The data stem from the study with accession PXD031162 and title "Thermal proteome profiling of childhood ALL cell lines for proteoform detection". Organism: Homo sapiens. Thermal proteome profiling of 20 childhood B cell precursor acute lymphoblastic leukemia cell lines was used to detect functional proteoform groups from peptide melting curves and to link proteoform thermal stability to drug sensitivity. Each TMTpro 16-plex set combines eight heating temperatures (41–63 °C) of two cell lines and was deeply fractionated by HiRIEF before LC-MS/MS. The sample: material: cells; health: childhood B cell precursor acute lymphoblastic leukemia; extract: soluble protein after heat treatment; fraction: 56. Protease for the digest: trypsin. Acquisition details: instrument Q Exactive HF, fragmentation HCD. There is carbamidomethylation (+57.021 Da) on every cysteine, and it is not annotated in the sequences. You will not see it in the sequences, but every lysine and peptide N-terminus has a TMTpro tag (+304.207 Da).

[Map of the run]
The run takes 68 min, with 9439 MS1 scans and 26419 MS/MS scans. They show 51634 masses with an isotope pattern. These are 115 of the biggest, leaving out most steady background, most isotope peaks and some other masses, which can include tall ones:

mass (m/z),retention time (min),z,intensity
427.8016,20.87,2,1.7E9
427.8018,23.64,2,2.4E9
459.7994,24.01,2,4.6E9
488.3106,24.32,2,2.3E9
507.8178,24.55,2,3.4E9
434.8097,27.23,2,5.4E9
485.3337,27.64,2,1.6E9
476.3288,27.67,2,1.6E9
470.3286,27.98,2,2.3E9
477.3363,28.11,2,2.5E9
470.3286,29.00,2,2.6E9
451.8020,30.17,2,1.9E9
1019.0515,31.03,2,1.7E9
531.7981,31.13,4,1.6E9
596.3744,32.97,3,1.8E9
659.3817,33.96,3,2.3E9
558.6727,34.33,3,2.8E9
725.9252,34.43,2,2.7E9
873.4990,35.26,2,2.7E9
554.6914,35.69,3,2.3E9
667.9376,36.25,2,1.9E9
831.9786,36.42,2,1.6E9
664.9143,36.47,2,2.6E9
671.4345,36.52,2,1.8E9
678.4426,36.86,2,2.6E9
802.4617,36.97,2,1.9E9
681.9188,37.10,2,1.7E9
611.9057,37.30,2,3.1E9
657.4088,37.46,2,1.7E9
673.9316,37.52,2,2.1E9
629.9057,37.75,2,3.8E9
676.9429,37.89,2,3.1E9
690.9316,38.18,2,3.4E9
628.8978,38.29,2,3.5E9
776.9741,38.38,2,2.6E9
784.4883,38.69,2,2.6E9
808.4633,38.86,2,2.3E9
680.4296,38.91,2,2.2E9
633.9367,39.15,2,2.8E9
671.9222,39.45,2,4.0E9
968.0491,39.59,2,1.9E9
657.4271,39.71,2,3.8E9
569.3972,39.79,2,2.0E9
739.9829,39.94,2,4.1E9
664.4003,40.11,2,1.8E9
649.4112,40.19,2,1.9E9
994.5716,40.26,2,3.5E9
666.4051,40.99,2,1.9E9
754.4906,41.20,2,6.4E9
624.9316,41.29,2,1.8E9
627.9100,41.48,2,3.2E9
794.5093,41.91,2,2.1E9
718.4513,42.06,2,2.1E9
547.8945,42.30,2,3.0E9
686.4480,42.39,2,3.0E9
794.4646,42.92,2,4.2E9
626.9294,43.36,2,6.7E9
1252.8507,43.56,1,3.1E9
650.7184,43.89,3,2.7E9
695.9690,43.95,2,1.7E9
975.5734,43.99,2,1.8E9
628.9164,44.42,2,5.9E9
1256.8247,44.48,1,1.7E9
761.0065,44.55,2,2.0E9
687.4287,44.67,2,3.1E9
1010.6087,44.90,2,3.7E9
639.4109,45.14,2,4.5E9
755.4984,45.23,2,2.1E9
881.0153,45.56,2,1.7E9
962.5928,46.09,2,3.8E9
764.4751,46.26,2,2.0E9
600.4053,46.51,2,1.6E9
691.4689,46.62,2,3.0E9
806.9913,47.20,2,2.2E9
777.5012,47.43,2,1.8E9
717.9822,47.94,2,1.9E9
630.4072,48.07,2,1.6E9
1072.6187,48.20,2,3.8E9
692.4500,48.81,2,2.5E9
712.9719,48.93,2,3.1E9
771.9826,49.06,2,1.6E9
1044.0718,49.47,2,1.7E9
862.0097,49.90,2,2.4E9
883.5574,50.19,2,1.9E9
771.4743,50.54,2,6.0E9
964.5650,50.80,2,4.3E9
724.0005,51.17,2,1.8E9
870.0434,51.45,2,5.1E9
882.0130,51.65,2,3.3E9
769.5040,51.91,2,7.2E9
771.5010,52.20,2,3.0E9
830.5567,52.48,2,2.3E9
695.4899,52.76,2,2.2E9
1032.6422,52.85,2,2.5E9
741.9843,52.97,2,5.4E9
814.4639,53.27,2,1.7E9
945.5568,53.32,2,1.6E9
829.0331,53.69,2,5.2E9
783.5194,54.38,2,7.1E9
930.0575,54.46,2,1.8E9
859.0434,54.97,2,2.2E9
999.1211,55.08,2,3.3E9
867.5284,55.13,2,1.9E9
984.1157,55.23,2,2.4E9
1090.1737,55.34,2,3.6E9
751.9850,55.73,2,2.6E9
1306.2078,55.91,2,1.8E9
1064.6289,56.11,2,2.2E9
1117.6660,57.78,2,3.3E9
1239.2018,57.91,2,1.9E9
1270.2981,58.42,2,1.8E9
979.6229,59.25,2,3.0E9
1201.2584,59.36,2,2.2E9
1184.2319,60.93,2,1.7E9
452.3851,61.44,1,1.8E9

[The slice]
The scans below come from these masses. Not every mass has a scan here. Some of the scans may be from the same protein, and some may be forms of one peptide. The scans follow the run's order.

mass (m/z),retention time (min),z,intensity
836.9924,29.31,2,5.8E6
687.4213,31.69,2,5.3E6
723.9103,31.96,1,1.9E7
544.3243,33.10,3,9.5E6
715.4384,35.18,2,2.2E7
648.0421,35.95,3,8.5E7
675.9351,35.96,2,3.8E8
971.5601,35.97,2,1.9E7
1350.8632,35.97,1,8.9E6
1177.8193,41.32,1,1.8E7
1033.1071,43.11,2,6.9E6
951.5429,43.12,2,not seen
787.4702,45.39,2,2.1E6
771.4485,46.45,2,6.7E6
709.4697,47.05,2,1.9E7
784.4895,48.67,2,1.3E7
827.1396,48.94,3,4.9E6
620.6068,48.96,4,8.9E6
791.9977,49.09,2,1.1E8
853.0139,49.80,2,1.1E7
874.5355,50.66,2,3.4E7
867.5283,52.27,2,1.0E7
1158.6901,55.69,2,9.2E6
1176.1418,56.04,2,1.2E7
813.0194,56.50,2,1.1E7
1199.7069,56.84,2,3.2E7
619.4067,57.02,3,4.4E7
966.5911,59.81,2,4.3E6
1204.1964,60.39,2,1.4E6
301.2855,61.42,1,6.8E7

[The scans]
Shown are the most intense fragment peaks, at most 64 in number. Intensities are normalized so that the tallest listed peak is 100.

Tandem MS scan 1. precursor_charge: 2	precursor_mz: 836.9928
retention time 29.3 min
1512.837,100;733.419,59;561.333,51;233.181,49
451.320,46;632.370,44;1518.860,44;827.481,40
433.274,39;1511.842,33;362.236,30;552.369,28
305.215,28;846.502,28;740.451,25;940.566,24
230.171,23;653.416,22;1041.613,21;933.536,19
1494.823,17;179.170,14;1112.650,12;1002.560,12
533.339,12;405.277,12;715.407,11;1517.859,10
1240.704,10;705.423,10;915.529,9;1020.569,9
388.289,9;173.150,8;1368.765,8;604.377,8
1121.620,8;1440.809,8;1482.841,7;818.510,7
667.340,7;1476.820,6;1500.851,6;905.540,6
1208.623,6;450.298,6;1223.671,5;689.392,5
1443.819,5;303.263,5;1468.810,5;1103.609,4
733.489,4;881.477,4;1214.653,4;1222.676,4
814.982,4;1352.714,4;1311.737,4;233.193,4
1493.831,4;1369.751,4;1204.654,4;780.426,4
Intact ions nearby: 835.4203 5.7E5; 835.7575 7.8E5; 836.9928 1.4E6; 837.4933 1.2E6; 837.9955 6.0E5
Ion assignments:
451.32 → y1 +K
552.37 → y2 +T
653.42 → y3 +T
740.45 → y4 +S
827.48 → y5 +S
940.57 → y6 +L
1041.61 → y7 +T
1112.65 → y8 +A
1240.70 → y9 +Q
1311.74 → y10 +A
362.24 → b1 +G
433.27 → b2 +A
561.33 → b3 +Q
632.37 → b4 +A
733.42 → b5 +T
846.50 → b6 +L
933.54 → b7 +S
1020.57 → b8 +S
1121.62 → b9 +T
715.41 → b5-H2O
915.53 → b7-H2O
1002.56 → b8-H2O
1103.61 → b9-H2O
1204.65 → b10-H2O
405.28 → a2
533.34 → a3
604.38 → a4
705.42 → a5
818.51 → a6
905.54 → a7
305.22 → intact tag
Ranking:
1) GAQATLSSTTK (prob. 99%)

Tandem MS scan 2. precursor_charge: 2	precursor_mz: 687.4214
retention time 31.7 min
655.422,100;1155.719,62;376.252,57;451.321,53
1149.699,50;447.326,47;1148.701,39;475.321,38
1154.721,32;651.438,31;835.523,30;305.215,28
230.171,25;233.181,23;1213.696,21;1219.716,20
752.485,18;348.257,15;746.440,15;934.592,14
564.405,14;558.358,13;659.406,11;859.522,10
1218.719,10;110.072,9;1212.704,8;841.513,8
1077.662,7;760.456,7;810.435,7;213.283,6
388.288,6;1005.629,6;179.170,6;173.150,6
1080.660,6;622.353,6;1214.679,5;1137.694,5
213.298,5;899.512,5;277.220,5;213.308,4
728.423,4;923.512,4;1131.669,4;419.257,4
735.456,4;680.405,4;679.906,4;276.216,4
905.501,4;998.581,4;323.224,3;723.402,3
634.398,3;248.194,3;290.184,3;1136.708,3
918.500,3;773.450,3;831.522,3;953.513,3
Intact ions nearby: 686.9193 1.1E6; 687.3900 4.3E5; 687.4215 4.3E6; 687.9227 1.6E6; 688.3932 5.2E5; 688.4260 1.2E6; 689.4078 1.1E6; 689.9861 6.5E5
Ion assignments:
451.32 → y1 +K
564.41 → y2 +I
651.44 → y3 +S
752.49 → y4 +T
899.51 → y5 +M(ox)
998.58 → y6 +V
376.25 → b1 +A
475.32 → b2 +V
622.35 → b3 +M(ox)
723.40 → b4 +T
810.44 → b5 +S
923.51 → b6 +I
735.46 → y4-NH3
835.52 → y5-CH4SO
934.59 → y6-CH4SO
558.36 → b3-CH4SO
659.41 → b4-CH4SO
746.44 → b5-CH4SO
859.52 → b6-CH4SO
905.50 → b6-H2O
348.26 → a1
447.33 → a2
655.42 → p-CH4SO++
305.22 → intact tag
Ranking:
1) AVM(ox)TSIK (prob. 99%)

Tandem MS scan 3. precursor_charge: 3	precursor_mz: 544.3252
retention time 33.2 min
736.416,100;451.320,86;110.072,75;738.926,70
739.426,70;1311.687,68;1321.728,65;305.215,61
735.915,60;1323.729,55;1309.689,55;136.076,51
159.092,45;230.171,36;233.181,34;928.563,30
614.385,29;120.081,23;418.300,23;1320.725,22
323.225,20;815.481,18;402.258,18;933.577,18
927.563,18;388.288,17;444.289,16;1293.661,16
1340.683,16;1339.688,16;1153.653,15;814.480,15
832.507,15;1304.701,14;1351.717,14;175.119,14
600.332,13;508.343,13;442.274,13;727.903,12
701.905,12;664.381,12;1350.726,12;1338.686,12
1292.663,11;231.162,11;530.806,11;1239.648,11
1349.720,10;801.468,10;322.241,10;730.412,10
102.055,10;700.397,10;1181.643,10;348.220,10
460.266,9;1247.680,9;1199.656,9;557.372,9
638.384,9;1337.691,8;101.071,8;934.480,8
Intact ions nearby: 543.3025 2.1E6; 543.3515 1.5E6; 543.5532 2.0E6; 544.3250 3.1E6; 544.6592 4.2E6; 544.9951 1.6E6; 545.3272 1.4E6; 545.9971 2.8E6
Ion assignments:
451.32 → y1 +K
614.39 → y2 +Y
231.16 → b1++ +R
557.37 → b2-NH3
814.48 → b4-NH3
101.07 → immonium Q
102.06 → immonium E
136.08 → immonium Y
159.09 → immonium W
305.22 → intact tag
Ranking:
1) RLQEWYK (prob. 85%)

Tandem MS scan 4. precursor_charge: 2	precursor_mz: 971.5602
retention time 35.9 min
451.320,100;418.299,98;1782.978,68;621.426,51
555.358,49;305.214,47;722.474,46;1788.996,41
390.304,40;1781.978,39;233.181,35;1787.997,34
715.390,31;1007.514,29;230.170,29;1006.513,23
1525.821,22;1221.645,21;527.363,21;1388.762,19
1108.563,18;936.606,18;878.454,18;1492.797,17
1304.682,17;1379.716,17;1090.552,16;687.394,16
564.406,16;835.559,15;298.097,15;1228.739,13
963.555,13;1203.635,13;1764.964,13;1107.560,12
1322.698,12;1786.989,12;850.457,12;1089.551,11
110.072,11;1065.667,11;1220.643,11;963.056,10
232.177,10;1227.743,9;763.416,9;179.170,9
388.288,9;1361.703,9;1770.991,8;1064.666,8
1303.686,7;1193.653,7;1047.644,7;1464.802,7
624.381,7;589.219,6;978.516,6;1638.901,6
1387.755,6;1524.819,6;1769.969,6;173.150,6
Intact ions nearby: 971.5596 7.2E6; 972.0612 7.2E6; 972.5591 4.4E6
Ion assignments:
451.32 → y1 +K
564.41 → y2 +I
621.43 → y3 +G
722.47 → y4 +T
835.56 → y5 +L
936.61 → y6 +T
1064.67 → y7 +Q
1387.76 → y9 +CY
1524.82 → y10 +H
418.30 → b1 +L
555.36 → b2 +H
715.39 → b3 +C
878.45 → b4 +Y
1006.51 → b5 +Q
1107.56 → b6 +T
1220.64 → b7 +L
1047.64 → y7-NH3
1089.55 → b6-H2O
1303.69 → b8-H2O
390.30 → a1
527.36 → a2
687.39 → a3
850.46 → a4
978.52 → a5
298.10 → internal-HC
589.22 → internal-HCYQ
110.07 → immonium H
305.21 → intact tag
Ranking:
1) LHCYQTLTGIK (prob. 99%)

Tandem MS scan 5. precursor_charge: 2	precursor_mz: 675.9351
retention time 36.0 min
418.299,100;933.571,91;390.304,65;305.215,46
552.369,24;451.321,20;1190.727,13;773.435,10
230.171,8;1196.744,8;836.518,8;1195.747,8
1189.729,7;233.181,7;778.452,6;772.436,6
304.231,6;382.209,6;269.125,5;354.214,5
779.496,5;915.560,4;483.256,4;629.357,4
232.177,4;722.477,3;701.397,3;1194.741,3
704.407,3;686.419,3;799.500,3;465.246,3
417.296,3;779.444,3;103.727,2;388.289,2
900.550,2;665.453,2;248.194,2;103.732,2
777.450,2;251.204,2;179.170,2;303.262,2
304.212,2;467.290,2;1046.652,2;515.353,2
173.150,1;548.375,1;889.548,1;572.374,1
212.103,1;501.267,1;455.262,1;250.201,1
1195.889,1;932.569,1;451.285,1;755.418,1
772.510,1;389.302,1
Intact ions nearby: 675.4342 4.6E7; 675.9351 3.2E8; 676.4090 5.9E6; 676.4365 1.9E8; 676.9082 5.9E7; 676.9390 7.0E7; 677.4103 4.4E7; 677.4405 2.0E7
Ion assignments:
451.32 → y1 +K
552.37 → y2 +T
665.45 → y3 +I
722.48 → y4 +G
779.50 → y5 +G
836.52 → y6 +G
933.57 → y7 +P
467.29 → y7++
418.30 → b1 +I
515.35 → b2 +P
572.37 → b3 +G
686.42 → b5 +GG
799.50 → b6 +I
900.55 → b7 +T
915.56 → y7-H2O
390.30 → a1
212.10 → internal-PGG
269.13 → internal-PGGG
382.21 → internal-PGGGI
483.26 → internal-PGGGIT
305.22 → intact tag
Ranking:
1) IPGGGITK (prob. 99%)

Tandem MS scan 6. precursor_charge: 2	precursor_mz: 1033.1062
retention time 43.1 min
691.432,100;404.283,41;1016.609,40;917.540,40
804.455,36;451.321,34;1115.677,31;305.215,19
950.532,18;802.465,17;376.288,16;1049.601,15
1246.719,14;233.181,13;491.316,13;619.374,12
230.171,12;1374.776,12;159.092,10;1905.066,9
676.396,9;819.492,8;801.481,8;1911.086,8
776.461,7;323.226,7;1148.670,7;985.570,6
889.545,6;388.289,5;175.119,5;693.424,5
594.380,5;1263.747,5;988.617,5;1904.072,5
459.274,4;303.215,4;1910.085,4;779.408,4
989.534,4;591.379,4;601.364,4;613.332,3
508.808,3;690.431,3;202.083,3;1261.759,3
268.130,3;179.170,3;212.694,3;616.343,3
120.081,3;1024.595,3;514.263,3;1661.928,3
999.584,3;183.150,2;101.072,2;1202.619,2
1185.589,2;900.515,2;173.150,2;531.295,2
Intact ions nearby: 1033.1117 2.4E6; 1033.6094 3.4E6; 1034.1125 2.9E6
Ion assignments:
451.32 → y1 +K
594.38 → y2 +E(me)
691.43 → y3 +P
819.49 → y4 +Q
950.53 → y5 +M
1049.60 → y6 +V
1148.67 → y7 +V
1261.76 → y8 +L
1661.93 → y12
404.28 → b1 +V
491.32 → b2 +S
619.37 → b3 +Q
676.40 → b4 +G
804.46 → b5 +Q
917.54 → b6 +L
1016.61 → b7 +V
1115.68 → b8 +V
1246.72 → b9 +M
1374.78 → b10 +Q
801.48 → y4-H2O
802.47 → y4-NH3
601.36 → b3-H2O
900.52 → b6-NH3
999.58 → b7-NH3
376.29 → a1
591.38 → a3
776.46 → a5
889.55 → a6
988.62 → a7
1024.60 → p-NH3++
101.07 → immonium Q
305.22 → intact tag
Ranking:
1) VSQGQLVVMQPE(me)K (prob. 90%)

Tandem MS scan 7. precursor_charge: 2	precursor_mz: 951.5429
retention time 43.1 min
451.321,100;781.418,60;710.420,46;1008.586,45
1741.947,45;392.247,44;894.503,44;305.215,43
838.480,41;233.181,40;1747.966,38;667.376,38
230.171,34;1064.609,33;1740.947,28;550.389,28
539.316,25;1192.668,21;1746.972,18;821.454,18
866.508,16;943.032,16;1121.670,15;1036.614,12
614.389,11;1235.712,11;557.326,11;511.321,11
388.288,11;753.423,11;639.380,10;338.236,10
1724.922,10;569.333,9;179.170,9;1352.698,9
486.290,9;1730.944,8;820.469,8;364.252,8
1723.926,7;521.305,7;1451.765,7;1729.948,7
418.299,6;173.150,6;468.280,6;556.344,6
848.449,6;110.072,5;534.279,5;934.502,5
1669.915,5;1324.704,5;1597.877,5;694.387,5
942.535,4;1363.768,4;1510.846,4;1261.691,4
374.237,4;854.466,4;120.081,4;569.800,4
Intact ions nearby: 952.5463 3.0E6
Ion assignments:
451.32 → y1 +K
550.39 → y2 +V
710.42 → y3 +C
838.48 → y4 +Q
1008.59 → y6 +GI
1121.67 → y7 +L
1235.71 → y8 +N
1363.77 → y9 +Q
1510.85 → y10 +F
392.25 → b1 +S
539.32 → b2 +F
667.38 → b3 +Q
781.42 → b4 +N
894.50 → b5 +L
1064.61 → b7 +GI
1192.67 → b8 +Q
1352.70 → b9 +C
1451.77 → b10 +V
820.47 → y4-H2O
821.45 → y4-NH3
521.31 → b2-H2O
934.50 → b6-NH3
364.25 → a1
511.32 → a2
639.38 → a3
753.42 → a4
866.51 → a5
1036.61 → a7
1324.70 → a9
942.54 → p-H2O++
943.03 → p-NH3++
120.08 → immonium F
305.22 → intact tag
Ranking:
1) SFQNLGIQCVK (prob. 99%)

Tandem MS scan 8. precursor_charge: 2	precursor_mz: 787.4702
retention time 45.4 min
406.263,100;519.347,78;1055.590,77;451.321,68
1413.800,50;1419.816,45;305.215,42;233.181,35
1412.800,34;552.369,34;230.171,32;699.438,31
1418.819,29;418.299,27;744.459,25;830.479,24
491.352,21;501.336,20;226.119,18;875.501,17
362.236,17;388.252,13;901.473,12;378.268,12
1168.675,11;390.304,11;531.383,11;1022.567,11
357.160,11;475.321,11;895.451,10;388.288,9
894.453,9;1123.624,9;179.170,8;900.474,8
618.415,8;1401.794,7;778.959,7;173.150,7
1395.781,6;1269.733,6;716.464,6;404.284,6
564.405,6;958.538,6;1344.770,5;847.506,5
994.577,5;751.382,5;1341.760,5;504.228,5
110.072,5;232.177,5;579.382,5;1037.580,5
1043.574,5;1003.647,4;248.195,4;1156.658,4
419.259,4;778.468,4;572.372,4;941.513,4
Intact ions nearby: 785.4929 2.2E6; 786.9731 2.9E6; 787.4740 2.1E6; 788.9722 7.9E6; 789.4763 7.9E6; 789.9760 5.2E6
Ion assignments:
451.32 → y1 +K
552.37 → y2 +T
699.44 → y3 +F
830.48 → y4 +M
958.54 → y5 +Q
1055.59 → y6 +P
1168.68 → y7 +L
406.26 → b1 +T
519.35 → b2 +L
744.46 → b4 +PQ
875.50 → b5 +M
1022.57 → b6 +F
1123.62 → b7 +T
941.51 → y5-NH3
1037.58 → y6-H2O
501.34 → b2-H2O
378.27 → a1
491.35 → a2
716.46 → a4
847.51 → a5
994.58 → a6
778.47 → p-H2O++
778.96 → p-NH3++
226.12 → internal-PQ
357.16 → internal-PQM
504.23 → internal-PQMF
305.22 → intact tag
Ranking:
1) TLPQMFTK (prob. 99%)

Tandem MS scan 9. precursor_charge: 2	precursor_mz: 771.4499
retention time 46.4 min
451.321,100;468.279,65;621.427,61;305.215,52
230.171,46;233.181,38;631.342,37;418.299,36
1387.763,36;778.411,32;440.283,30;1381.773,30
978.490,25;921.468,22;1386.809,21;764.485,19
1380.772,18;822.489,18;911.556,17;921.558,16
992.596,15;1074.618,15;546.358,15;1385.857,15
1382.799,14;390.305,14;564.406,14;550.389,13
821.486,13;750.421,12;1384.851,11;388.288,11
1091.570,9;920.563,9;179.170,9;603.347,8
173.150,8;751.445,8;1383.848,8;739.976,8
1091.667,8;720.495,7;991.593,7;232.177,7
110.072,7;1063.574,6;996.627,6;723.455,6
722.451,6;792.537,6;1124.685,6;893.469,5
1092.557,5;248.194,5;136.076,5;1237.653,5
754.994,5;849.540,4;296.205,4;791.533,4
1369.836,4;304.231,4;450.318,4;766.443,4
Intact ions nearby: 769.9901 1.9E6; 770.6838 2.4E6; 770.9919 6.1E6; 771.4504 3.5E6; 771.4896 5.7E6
Ion assignments:
451.32 → y1 +K
564.41 → y2 +I
621.43 → y3 +G
764.49 → y4 +E(me)
911.56 → y5 +F
1074.62 → y6 +Y
468.28 → b1 +Y
631.34 → b2 +Y
778.41 → b3 +F
921.47 → b4 +E(me)
978.49 → b5 +G
1091.57 → b6 +I
440.28 → a1
603.35 → a2
750.42 → a3
893.47 → a4
1063.57 → a6
136.08 → immonium Y
305.22 → intact tag
Ranking:
1) YYFE(me)GIK (prob. 90%)

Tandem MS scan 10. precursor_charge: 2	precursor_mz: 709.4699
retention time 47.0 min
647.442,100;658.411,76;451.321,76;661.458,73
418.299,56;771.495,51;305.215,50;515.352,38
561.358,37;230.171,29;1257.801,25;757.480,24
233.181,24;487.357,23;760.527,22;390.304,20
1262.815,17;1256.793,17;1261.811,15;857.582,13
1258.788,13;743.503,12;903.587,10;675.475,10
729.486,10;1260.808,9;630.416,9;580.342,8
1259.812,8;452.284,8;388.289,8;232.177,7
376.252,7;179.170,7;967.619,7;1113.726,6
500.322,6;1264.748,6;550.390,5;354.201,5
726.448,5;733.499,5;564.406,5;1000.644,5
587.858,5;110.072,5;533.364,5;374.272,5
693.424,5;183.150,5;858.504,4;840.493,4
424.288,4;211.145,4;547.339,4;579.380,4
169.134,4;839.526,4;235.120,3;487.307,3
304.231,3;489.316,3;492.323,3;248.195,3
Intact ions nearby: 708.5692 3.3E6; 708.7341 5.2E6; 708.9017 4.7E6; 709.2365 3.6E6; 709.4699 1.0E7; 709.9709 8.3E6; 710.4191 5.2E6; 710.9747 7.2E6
Ion assignments:
451.32 → y1 +K
564.41 → y2 +L
661.46 → y3 +P
760.53 → y4 +V
857.58 → y5 +P
1000.64 → y6 +E(me)
418.30 → b1 +L
561.36 → b2 +E(me)
658.41 → b3 +P
757.48 → b4 +V
967.62 → b6 +PL
743.50 → y4-NH3
390.30 → a1
533.36 → a2
630.42 → a3
729.49 → a4
183.15 → internal-PL-CO
211.15 → internal-PL
305.22 → intact tag
Ranking:
1) LE(me)PVPLK (prob. 90%)

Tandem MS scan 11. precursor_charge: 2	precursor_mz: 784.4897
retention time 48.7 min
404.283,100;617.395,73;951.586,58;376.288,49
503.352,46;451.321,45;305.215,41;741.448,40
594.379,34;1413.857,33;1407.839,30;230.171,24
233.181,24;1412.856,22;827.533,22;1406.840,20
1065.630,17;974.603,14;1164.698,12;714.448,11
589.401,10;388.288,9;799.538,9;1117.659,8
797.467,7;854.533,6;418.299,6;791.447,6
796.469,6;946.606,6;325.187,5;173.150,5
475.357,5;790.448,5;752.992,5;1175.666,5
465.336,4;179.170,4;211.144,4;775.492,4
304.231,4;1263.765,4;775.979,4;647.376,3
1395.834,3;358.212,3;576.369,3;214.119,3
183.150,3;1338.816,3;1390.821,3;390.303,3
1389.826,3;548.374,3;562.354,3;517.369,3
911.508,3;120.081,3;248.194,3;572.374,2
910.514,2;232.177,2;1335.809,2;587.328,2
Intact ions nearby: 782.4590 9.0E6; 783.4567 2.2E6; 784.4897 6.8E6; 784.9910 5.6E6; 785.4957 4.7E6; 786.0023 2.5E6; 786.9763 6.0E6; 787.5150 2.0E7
Ion assignments:
451.32 → y1 +K
594.38 → y2 +E(me)
741.45 → y3 +F
854.53 → y4 +L
951.59 → y5 +P
1065.63 → y6 +N
1164.70 → y7 +V
404.28 → b1 +V
503.35 → b2 +V
617.40 → b3 +N
714.45 → b4 +P
827.53 → b5 +L
974.60 → b6 +F
1117.66 → b7 +E(me)
576.37 → y2-H2O
376.29 → a1
475.36 → a2
589.40 → a3
799.54 → a5
946.61 → a6
775.49 → p-H2O++
775.98 → p-NH3++
183.15 → internal-PL-CO
211.14 → internal-PL
214.12 → internal-VN
325.19 → internal-NPL
358.21 → internal-PLF
120.08 → immonium F
305.22 → intact tag
Ranking:
1) VVNPLFE(me)K (prob. 90%)

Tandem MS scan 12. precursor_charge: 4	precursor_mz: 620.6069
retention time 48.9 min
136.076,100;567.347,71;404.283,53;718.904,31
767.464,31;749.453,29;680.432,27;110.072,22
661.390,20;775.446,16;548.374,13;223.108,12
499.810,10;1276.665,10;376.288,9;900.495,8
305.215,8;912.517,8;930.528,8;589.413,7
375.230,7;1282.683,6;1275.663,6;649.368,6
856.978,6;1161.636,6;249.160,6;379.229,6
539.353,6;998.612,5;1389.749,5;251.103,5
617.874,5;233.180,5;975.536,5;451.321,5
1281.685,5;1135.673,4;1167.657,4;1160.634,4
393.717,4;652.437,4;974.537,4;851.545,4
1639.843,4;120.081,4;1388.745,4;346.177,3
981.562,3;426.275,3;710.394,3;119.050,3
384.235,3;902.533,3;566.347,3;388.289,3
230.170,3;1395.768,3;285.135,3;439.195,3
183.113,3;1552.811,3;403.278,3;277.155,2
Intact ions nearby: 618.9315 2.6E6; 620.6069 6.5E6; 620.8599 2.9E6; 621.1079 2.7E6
Ion assignments:
451.32 → y1 +K
548.37 → y2 +P
851.55 → y4 +FR
426.28 → y4++
998.61 → y5 +F
499.81 → y5++
1135.67 → y6 +H
379.23 → y6+++
617.87 → y7++ +V
661.39 → y8++ +S
718.90 → y9++ +D
775.45 → y10++ +L
856.98 → y11++ +Y
900.50 → y12++ +S
404.28 → b1 +V
567.35 → b2 +Y
680.43 → b3 +I
767.46 → b4 +S
930.53 → b5 +Y
710.39 → y9-NH3++
749.45 → b4-H2O
912.52 → b5-H2O
376.29 → a1
539.35 → a2
652.44 → a3
902.53 → a5
223.11 → internal-SY-CO
249.16 → internal-YI-CO
251.10 → internal-SY
277.16 → internal-YI
285.14 → internal-HF
439.20 → internal-DSVH
110.07 → immonium H
120.08 → immonium F
136.08 → immonium Y
305.22 → intact tag
Ranking:
1) VYISYLDSVHFFRPK (prob. 99%)

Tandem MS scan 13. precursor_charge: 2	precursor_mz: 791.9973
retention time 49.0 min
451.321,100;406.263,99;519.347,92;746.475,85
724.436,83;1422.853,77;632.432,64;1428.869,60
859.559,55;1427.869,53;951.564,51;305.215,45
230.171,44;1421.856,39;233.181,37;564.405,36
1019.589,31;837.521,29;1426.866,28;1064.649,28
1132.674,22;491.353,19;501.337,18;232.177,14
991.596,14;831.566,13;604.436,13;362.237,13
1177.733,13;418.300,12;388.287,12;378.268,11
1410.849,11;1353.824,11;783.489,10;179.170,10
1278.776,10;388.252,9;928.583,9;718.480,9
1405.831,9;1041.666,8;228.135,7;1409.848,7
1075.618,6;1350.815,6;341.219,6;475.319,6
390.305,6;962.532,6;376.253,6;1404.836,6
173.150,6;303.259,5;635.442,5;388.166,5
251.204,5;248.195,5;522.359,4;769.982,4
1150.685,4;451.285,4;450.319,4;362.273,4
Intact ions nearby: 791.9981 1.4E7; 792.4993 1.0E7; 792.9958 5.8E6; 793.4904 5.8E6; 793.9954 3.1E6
Ion assignments:
451.32 → y1 +K
564.41 → y2 +L
724.44 → y3 +C
837.52 → y4 +L
951.56 → y5 +N
1064.65 → y6 +L
1177.73 → y7 +L
406.26 → b1 +T
519.35 → b2 +L
632.43 → b3 +L
746.48 → b4 +N
859.56 → b5 +L
1019.59 → b6 +C
1132.67 → b7 +L
501.34 → b2-H2O
378.27 → a1
491.35 → a2
604.44 → a3
718.48 → a4
831.57 → a5
991.60 → a6
783.49 → p-NH3++
228.14 → internal-LN
341.22 → internal-LLN
388.17 → internal-NLC
305.22 → intact tag
Ranking:
1) TLLNLCLK (prob. 50%)
2) TLLLNCLK (prob. 25%)
These differ by one swap of neighbours.

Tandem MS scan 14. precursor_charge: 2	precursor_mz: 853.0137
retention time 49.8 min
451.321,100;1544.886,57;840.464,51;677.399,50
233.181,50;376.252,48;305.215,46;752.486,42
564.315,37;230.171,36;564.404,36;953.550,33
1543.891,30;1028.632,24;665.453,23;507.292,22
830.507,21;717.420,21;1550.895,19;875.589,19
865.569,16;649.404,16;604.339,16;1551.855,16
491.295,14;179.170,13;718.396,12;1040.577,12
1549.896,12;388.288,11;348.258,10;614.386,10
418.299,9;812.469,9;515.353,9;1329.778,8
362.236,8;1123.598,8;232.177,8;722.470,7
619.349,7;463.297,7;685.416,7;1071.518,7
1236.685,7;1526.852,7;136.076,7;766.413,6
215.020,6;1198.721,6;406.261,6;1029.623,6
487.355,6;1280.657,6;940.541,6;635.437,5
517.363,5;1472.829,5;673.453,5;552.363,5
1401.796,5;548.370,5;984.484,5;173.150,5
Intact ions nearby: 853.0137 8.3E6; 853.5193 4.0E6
Ion assignments:
451.32 → y1 +K
564.40 → y2 +L
665.45 → y3 +T
752.49 → y4 +S
865.57 → y5 +I
1028.63 → y6 +Y
1329.78 → y9 +MGI
376.25 → b1 +A
507.29 → b2 +M
564.32 → b3 +G
677.40 → b4 +I
840.46 → b5 +Y
953.55 → b6 +I
1040.58 → b7 +S
348.26 → a1
649.40 → a4
812.47 → a5
136.08 → immonium Y
305.22 → intact tag
Ranking:
1) AMGIYISTLK (prob. 99%)

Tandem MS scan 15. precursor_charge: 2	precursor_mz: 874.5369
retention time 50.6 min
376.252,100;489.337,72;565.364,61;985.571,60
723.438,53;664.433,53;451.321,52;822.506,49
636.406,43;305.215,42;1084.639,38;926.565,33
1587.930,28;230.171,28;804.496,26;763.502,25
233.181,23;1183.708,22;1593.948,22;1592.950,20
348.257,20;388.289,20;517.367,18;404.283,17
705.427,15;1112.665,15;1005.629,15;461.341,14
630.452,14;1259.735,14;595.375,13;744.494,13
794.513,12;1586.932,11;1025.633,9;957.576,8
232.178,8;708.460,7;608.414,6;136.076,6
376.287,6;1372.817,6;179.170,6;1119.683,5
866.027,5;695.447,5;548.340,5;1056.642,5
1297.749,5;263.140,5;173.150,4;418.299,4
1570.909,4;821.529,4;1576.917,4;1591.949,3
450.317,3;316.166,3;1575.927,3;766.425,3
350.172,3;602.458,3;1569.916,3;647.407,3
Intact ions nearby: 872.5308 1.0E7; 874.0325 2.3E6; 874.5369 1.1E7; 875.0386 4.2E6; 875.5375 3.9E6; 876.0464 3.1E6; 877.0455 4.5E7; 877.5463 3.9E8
Ion assignments:
451.32 → y1 +K
565.36 → y2 +N
664.43 → y3 +V
763.50 → y4 +V
926.57 → y5 +Y
1025.63 → y6 +V
1112.67 → y7 +S
1259.74 → y8 +F
1372.82 → y9 +I
376.25 → b1 +A
489.34 → b2 +I
636.41 → b3 +F
723.44 → b4 +S
822.51 → b5 +V
985.57 → b6 +Y
1084.64 → b7 +V
1183.71 → b8 +V
1297.75 → b9 +N
548.34 → y2-NH3
647.41 → y3-NH3
705.43 → b4-H2O
804.50 → b5-H2O
348.26 → a1
461.34 → a2
608.41 → a3
695.45 → a4
794.51 → a5
957.58 → a6
1056.64 → a7
866.03 → p-NH3++
263.14 → internal-VY
350.17 → internal-SVY
136.08 → immonium Y
305.22 → intact tag
Ranking:
1) AIFSVYVVNK (prob. 99%)

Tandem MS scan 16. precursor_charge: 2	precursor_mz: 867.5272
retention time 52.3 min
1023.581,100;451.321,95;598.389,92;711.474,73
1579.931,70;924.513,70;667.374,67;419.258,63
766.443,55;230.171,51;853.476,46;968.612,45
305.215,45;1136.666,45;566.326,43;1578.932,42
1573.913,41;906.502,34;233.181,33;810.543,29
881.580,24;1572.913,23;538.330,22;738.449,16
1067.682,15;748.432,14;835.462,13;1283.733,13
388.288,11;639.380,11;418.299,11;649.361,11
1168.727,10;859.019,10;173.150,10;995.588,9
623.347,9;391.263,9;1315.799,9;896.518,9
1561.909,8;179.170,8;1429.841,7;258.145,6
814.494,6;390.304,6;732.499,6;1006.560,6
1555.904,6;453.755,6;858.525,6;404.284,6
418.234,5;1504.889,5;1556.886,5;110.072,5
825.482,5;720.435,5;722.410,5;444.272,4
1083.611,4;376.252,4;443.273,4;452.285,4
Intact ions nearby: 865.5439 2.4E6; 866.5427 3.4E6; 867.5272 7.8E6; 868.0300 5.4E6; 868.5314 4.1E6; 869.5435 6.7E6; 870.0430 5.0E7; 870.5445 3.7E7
Ion assignments:
451.32 → y1 +K
598.39 → y2 +F
711.47 → y3 +I
810.54 → y4 +V
881.58 → y5 +A
968.61 → y6 +S
1067.68 → y7 +V
1168.73 → y8 +T
1315.80 → y9 +F
419.26 → b1 +N
566.33 → b2 +F
667.37 → b3 +T
766.44 → b4 +V
853.48 → b5 +S
924.51 → b6 +A
1023.58 → b7 +V
1136.67 → b8 +I
1283.73 → b9 +F
649.36 → b3-H2O
748.43 → b4-H2O
835.46 → b5-H2O
906.50 → b6-H2O
1006.56 → b7-NH3
391.26 → a1
538.33 → a2
639.38 → a3
738.45 → a4
825.48 → a5
896.52 → a6
995.59 → a7
858.53 → p-H2O++
859.02 → p-NH3++
258.15 → internal-VSA
305.22 → intact tag
Ranking:
1) NFTVSAVIFK (prob. 99%)

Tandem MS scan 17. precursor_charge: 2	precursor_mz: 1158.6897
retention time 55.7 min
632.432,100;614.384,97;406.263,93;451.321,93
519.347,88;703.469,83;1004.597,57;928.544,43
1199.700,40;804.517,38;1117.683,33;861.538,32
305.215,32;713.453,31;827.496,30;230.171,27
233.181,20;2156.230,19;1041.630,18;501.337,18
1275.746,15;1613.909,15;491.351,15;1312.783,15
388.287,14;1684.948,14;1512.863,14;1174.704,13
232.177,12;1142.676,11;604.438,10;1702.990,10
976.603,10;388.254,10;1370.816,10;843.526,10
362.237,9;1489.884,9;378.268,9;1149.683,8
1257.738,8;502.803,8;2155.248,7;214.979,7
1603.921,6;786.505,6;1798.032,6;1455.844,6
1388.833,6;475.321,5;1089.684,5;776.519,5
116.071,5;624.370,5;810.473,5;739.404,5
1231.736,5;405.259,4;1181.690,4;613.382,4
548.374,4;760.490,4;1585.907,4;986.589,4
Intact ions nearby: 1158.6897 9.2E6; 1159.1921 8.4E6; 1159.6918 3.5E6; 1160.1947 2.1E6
Ion assignments:
451.32 → y1 +K
614.38 → y2 +Y
713.45 → y3 +V
827.50 → y4 +N
928.54 → y5 +T
1041.63 → y6 +L
1142.68 → y7 +T
1199.70 → y8 +G
1312.78 → y9 +L
1455.84 → y10 +E(me)
1512.86 → y11 +G
1613.91 → y12 +T
1684.95 → y13 +A
1798.03 → y14 +L
406.26 → b1 +T
519.35 → b2 +I
632.43 → b3 +L
703.47 → b4 +A
804.52 → b5 +T
861.54 → b6 +G
1004.60 → b7 +E(me)
1117.68 → b8 +L
1174.70 → b9 +G
1275.75 → b10 +T
1388.83 → b11 +L
1489.88 → b12 +T
1603.92 → b13 +N
1702.99 → b14 +V
810.47 → y4-NH3
1181.69 → y8-H2O
501.34 → b2-H2O
786.51 → b5-H2O
843.53 → b6-H2O
986.59 → b7-H2O
1257.74 → b10-H2O
1370.82 → b11-H2O
1585.91 → b13-H2O
378.27 → a1
491.35 → a2
604.44 → a3
776.52 → a5
976.60 → a7
1089.68 → a8
1149.68 → p-H2O++
305.22 → intact tag
Ranking:
1) TILATGE(me)LGTLTNVYK (prob. 90%)

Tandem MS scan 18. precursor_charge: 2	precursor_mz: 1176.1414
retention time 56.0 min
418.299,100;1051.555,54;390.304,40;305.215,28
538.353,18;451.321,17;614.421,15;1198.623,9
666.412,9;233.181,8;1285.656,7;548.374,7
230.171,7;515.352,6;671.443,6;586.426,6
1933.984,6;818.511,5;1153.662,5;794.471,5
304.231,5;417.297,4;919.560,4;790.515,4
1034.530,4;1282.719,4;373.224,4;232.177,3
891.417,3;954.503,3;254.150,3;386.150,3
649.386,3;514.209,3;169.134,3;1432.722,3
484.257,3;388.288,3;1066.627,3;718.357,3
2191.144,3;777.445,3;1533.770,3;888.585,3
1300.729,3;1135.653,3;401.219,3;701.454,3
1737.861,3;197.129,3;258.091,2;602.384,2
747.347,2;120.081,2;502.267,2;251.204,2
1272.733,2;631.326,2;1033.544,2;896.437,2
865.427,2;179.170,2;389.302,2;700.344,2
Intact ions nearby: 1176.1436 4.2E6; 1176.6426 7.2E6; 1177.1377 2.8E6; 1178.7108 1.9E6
Ion assignments:
451.32 → y1 +K
538.35 → y2 +S
666.41 → y3 +Q
794.47 → y4 +Q
954.50 → y5 +C
1051.56 → y6 +P
1198.62 → y7 +F
1285.66 → y8 +S
1432.72 → y9 +F
1533.77 → y10 +T
1737.86 → y12 +GF
1933.98 → y14 +PV
418.30 → b1 +L
515.35 → b2 +P
614.42 → b3 +V
671.44 → b4 +G
818.51 → b5 +F
919.56 → b6 +T
1066.63 → b7 +F
1153.66 → b8 +S
1300.73 → b9 +F
649.39 → y3-NH3
777.45 → y4-NH3
1033.54 → y6-H2O
1034.53 → y6-NH3
1135.65 → b8-H2O
1282.72 → b9-H2O
390.30 → a1
586.43 → a3
790.52 → a5
1272.73 → a9
169.13 → internal-PV-CO
197.13 → internal-PV
254.15 → internal-PVG
258.09 → internal-PC
386.15 → internal-PCQ
401.22 → internal-PVGF
502.27 → internal-PVGFT
514.21 → internal-PCQQ
120.08 → immonium F
305.22 → intact tag
Ranking:
1) LPVGFTFSFPCQQSK (prob. 99%)

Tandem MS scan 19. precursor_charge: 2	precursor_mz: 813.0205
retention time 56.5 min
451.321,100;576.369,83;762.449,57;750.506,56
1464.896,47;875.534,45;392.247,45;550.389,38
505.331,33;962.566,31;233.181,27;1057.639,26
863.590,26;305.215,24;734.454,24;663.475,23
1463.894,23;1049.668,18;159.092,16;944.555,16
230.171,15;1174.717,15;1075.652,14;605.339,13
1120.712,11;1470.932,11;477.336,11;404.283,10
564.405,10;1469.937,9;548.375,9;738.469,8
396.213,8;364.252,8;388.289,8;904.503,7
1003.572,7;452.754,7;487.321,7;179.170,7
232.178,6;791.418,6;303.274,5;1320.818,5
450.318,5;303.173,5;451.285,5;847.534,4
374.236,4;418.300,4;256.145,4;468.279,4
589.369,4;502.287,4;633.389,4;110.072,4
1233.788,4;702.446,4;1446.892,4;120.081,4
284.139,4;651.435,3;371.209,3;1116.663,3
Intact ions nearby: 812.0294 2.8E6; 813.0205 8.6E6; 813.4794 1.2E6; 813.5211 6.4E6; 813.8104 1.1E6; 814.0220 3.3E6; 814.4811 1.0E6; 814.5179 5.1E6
Ion assignments:
451.32 → y1 +K
550.39 → y2 +V
663.48 → y3 +L
750.51 → y4 +S
863.59 → y5 +L
1049.67 → y6 +W
1120.71 → y7 +A
1233.79 → y8 +L
392.25 → b1 +S
505.33 → b2 +L
576.37 → b3 +A
762.45 → b4 +W
875.53 → b5 +L
962.57 → b6 +S
1075.65 → b7 +L
1174.72 → b8 +V
487.32 → b2-H2O
944.56 → b6-H2O
1057.64 → b7-H2O
364.25 → a1
477.34 → a2
548.38 → a3
734.45 → a4
847.53 → a5
371.21 → internal-LAW
159.09 → immonium W
305.22 → intact tag
Ranking:
1) SLAWLSLVK (prob. 99%)

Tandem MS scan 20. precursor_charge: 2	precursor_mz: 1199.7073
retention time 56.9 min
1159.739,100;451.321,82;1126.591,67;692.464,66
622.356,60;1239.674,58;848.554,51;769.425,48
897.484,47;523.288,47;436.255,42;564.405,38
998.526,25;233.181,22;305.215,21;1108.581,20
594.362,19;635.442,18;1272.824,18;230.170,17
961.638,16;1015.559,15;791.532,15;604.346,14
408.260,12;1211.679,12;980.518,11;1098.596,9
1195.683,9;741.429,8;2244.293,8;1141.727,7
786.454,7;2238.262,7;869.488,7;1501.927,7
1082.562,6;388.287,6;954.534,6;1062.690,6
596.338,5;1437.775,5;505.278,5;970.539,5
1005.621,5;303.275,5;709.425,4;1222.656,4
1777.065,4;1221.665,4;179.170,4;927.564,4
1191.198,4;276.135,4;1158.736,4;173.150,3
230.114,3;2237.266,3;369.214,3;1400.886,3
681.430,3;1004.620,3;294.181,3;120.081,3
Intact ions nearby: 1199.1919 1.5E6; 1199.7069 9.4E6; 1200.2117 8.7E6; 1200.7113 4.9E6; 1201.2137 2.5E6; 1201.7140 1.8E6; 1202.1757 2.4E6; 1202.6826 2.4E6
Ion assignments:
451.32 → y1 +K
564.41 → y2 +L
635.44 → y3 +A
692.46 → y4 +G
791.53 → y5 +V
848.55 → y6 +G
961.64 → y7 +L
1062.69 → y8 +T
1159.74 → y9 +P
1272.82 → y10 +L
1400.89 → y11 +Q
1501.93 → y12 +T
1777.07 → y14 +FQ
436.26 → b1 +M
523.29 → b2 +S
622.36 → b3 +V
769.43 → b4 +F
897.48 → b5 +Q
998.53 → b6 +T
1126.59 → b7 +Q
1239.67 → b8 +L
1437.78 → b10 +PT
1141.73 → y9-H2O
505.28 → b2-H2O
604.35 → b3-H2O
980.52 → b6-H2O
1108.58 → b7-H2O
1221.67 → b8-H2O
1222.66 → b8-NH3
408.26 → a1
594.36 → a3
741.43 → a4
869.49 → a5
970.54 → a6
1098.60 → a7
1211.68 → a8
1191.20 → p-NH3++
230.11 → internal-QT
276.14 → internal-FQ
369.21 → internal-PTLG
120.08 → immonium F
305.22 → intact tag
Ranking:
1) MSVFQTQLPTLGVGALK (prob. 99%)

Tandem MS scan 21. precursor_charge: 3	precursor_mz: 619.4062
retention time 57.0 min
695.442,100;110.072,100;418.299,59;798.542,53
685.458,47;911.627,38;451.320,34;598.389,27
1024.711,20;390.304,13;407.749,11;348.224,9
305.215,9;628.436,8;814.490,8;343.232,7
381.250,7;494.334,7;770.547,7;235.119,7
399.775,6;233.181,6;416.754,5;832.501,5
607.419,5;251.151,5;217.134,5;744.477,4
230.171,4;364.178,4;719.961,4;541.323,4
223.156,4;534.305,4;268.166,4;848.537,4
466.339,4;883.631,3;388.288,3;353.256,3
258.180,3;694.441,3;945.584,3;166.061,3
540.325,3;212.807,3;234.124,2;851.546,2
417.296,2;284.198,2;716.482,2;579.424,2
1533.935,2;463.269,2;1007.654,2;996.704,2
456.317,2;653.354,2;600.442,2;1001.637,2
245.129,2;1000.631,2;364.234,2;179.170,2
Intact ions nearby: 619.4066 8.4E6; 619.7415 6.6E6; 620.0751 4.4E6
Ion assignments:
451.32 → y1 +K
598.39 → y2 +F
695.44 → y3 +P
348.22 → y3++
832.50 → y4 +H
416.75 → y4++
945.58 → y5 +L
719.96 → y10++
418.30 → b1 +L
628.44 → b3 +PL
685.46 → b4 +G
798.54 → b5 +L
911.63 → b6 +L
1024.71 → b7 +L
814.49 → y4-H2O
694.44 → b10-H2O++
390.30 → a1
600.44 → a3
770.55 → a5
883.63 → a6
217.13 → internal-PF-CO
223.16 → internal-LH-CO
235.12 → internal-HP
245.13 → internal-PF
251.15 → internal-LH
268.17 → internal-PLG
284.20 → internal-LGL
364.23 → internal-LLH
381.25 → internal-PLGL
494.33 → internal-PLGLL
607.42 → internal-PLGLLL
110.07 → immonium H
305.22 → intact tag
Ranking:
1) LPLGLLLHPFK (prob. 99%)

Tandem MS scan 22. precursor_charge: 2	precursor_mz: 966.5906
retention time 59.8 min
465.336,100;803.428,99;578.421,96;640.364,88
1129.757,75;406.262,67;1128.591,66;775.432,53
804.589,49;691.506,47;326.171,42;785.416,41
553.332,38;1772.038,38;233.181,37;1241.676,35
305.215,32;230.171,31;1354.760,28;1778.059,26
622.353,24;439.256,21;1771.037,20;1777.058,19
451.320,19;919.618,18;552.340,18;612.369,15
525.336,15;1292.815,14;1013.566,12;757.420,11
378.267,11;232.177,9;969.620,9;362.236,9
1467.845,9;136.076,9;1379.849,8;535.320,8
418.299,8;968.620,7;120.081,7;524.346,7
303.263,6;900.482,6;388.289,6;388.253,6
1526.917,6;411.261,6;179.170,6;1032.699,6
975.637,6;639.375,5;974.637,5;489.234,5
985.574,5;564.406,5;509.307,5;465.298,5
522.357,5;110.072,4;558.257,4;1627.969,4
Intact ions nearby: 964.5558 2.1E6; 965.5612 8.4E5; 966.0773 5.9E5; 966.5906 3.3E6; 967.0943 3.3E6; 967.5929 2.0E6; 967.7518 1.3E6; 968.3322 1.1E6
Ion assignments: none
Ranking: unassigned

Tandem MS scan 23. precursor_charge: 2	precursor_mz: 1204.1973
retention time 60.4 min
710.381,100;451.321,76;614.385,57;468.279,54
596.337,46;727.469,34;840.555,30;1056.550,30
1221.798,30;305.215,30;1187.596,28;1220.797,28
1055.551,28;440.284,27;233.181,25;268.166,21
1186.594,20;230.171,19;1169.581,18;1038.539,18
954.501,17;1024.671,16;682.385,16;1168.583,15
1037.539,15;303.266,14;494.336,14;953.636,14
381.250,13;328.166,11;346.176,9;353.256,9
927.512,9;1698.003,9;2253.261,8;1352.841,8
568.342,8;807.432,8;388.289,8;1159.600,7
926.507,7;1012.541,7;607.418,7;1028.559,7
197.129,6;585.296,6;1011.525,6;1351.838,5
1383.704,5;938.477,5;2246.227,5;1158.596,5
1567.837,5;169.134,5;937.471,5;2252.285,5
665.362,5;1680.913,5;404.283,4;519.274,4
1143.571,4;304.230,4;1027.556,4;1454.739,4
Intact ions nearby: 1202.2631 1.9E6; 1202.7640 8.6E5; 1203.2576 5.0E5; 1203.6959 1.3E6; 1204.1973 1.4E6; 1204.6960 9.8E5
Ion assignments:
451.32 → y1 +K
614.39 → y2 +Y
727.47 → y3 +L
840.56 → y4 +L
953.64 → y5 +I
1024.67 → y6 +A
1220.80 → y8 +PV
1351.84 → y9 +M
468.28 → b1 +Y
596.34 → b2 +Q
710.38 → b3 +N
807.43 → b4 +P
954.50 → b5 +F
1055.55 → b6 +T
1186.59 → b7 +M
937.47 → b5-NH3
1037.54 → b6-H2O
1168.58 → b7-H2O
440.28 → a1
568.34 → a2
682.39 → a3
926.51 → a5
1027.56 → a6
1158.60 → a7
169.13 → internal-PV-CO
197.13 → internal-PV
268.17 → internal-PVA
328.17 → internal-PFT-H2O
346.18 → internal-PFT
381.25 → internal-PVAI
494.34 → internal-PVAIL
607.42 → internal-PVAILL
305.22 → intact tag
927.51 → a5 isotope
938.48 → b5-NH3 isotope
1028.56 → a6 isotope
1038.54 → b6-H2O isotope
1056.55 → b6 isotope
1159.60 → a7 isotope
1169.58 → b7-H2O isotope
1187.60 → b7 isotope
1221.80 → y8 isotope
1352.84 → y9 isotope
Ranking:
1) YQNPFTMPVAILLYK via the M+1 peak (prob. 99%)

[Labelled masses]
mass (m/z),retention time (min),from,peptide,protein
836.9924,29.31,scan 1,GAQATLSSTTK,FLII
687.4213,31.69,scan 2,AVM(ox)TSIK,IARS1
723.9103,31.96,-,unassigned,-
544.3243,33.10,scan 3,RLQEWYK,EP300 (or a close relative)
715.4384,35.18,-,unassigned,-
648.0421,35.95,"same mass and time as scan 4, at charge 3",LHCYQTLTGIK,TRAPPC4
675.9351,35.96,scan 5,IPGGGITK,PSMG2
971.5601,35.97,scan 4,LHCYQTLTGIK,TRAPPC4
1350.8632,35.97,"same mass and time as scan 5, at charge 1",IPGGGITK,PSMG2
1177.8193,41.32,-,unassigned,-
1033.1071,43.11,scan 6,VSQGQLVVMQPE(me)K,PDIA4
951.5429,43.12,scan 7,SFQNLGIQCVK,RELA
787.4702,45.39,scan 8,TLPQMFTK,SEC24A
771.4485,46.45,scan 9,YYFE(me)GIK,AHSA1
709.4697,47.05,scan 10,LE(me)PVPLK,FLII
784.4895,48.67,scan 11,VVNPLFE(me)K,RPL7A
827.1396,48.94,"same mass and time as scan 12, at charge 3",VYISYLDSVHFFRPK,EP300
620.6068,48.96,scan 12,VYISYLDSVHFFRPK,EP300
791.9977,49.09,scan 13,TLLNLCLK (uncertain),-
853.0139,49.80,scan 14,AMGIYISTLK,AHSA1
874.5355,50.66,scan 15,AIFSVYVVNK,TRAPPC4
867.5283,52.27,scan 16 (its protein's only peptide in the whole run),NFTVSAVIFK,RBL2 (rests on one peptide)
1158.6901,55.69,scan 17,TILATGE(me)LGTLTNVYK,DERA
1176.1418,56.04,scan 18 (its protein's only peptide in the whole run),LPVGFTFSFPCQQSK,HK1 (rests on one peptide)
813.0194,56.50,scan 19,SLAWLSLVK,DERA
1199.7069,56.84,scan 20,MSVFQTQLPTLGVGALK,SEC24A
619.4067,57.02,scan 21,LPLGLLLHPFK,SEC24A
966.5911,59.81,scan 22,unassigned,-
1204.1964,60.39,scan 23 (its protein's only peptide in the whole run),YQNPFTMPVAILLYK via the M+1 peak,EDRF1 (rests on one peptide)
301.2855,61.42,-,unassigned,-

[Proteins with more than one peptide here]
- Scans 1 and 10: 2 peptides of Protein flightless-1 homolog (FLII, Q13045). These scans cover residues 632-638 and 661-671 of its 1269 residues.
- Scans 3 and 12: 2 peptides of Histone acetyltransferase p300 (EP300, Q09472). These scans cover residues 1393-1407 and 1462-1468 of its 2414 residues. 1 of the peptides could also come from a close relative.
- Scans 4 and 15: 2 peptides of Trafficking protein particle complex subunit 4 (TRAPPC4, Q9Y296). These scans cover residues 2-11 and 144-154 of its 219 residues.
- Scans 8, 20 and 21: 3 peptides of Protein transport protein Sec24A (SEC24A, O95486). These scans cover residues 405-415, 601-608 and 634-650 of its 1093 residues.
- Scans 9 and 14: 2 peptides of Activator of 90 kDa heat shock protein ATPase homolog 1 (AHSA1, O95433). These scans cover residues 147-156 and 322-328 of its 338 residues.
- Scans 17 and 19: 2 peptides of Deoxyribose-phosphate aldolase (DERA, Q9Y315). These scans cover residues 189-204 and 265-273 of its 318 residues.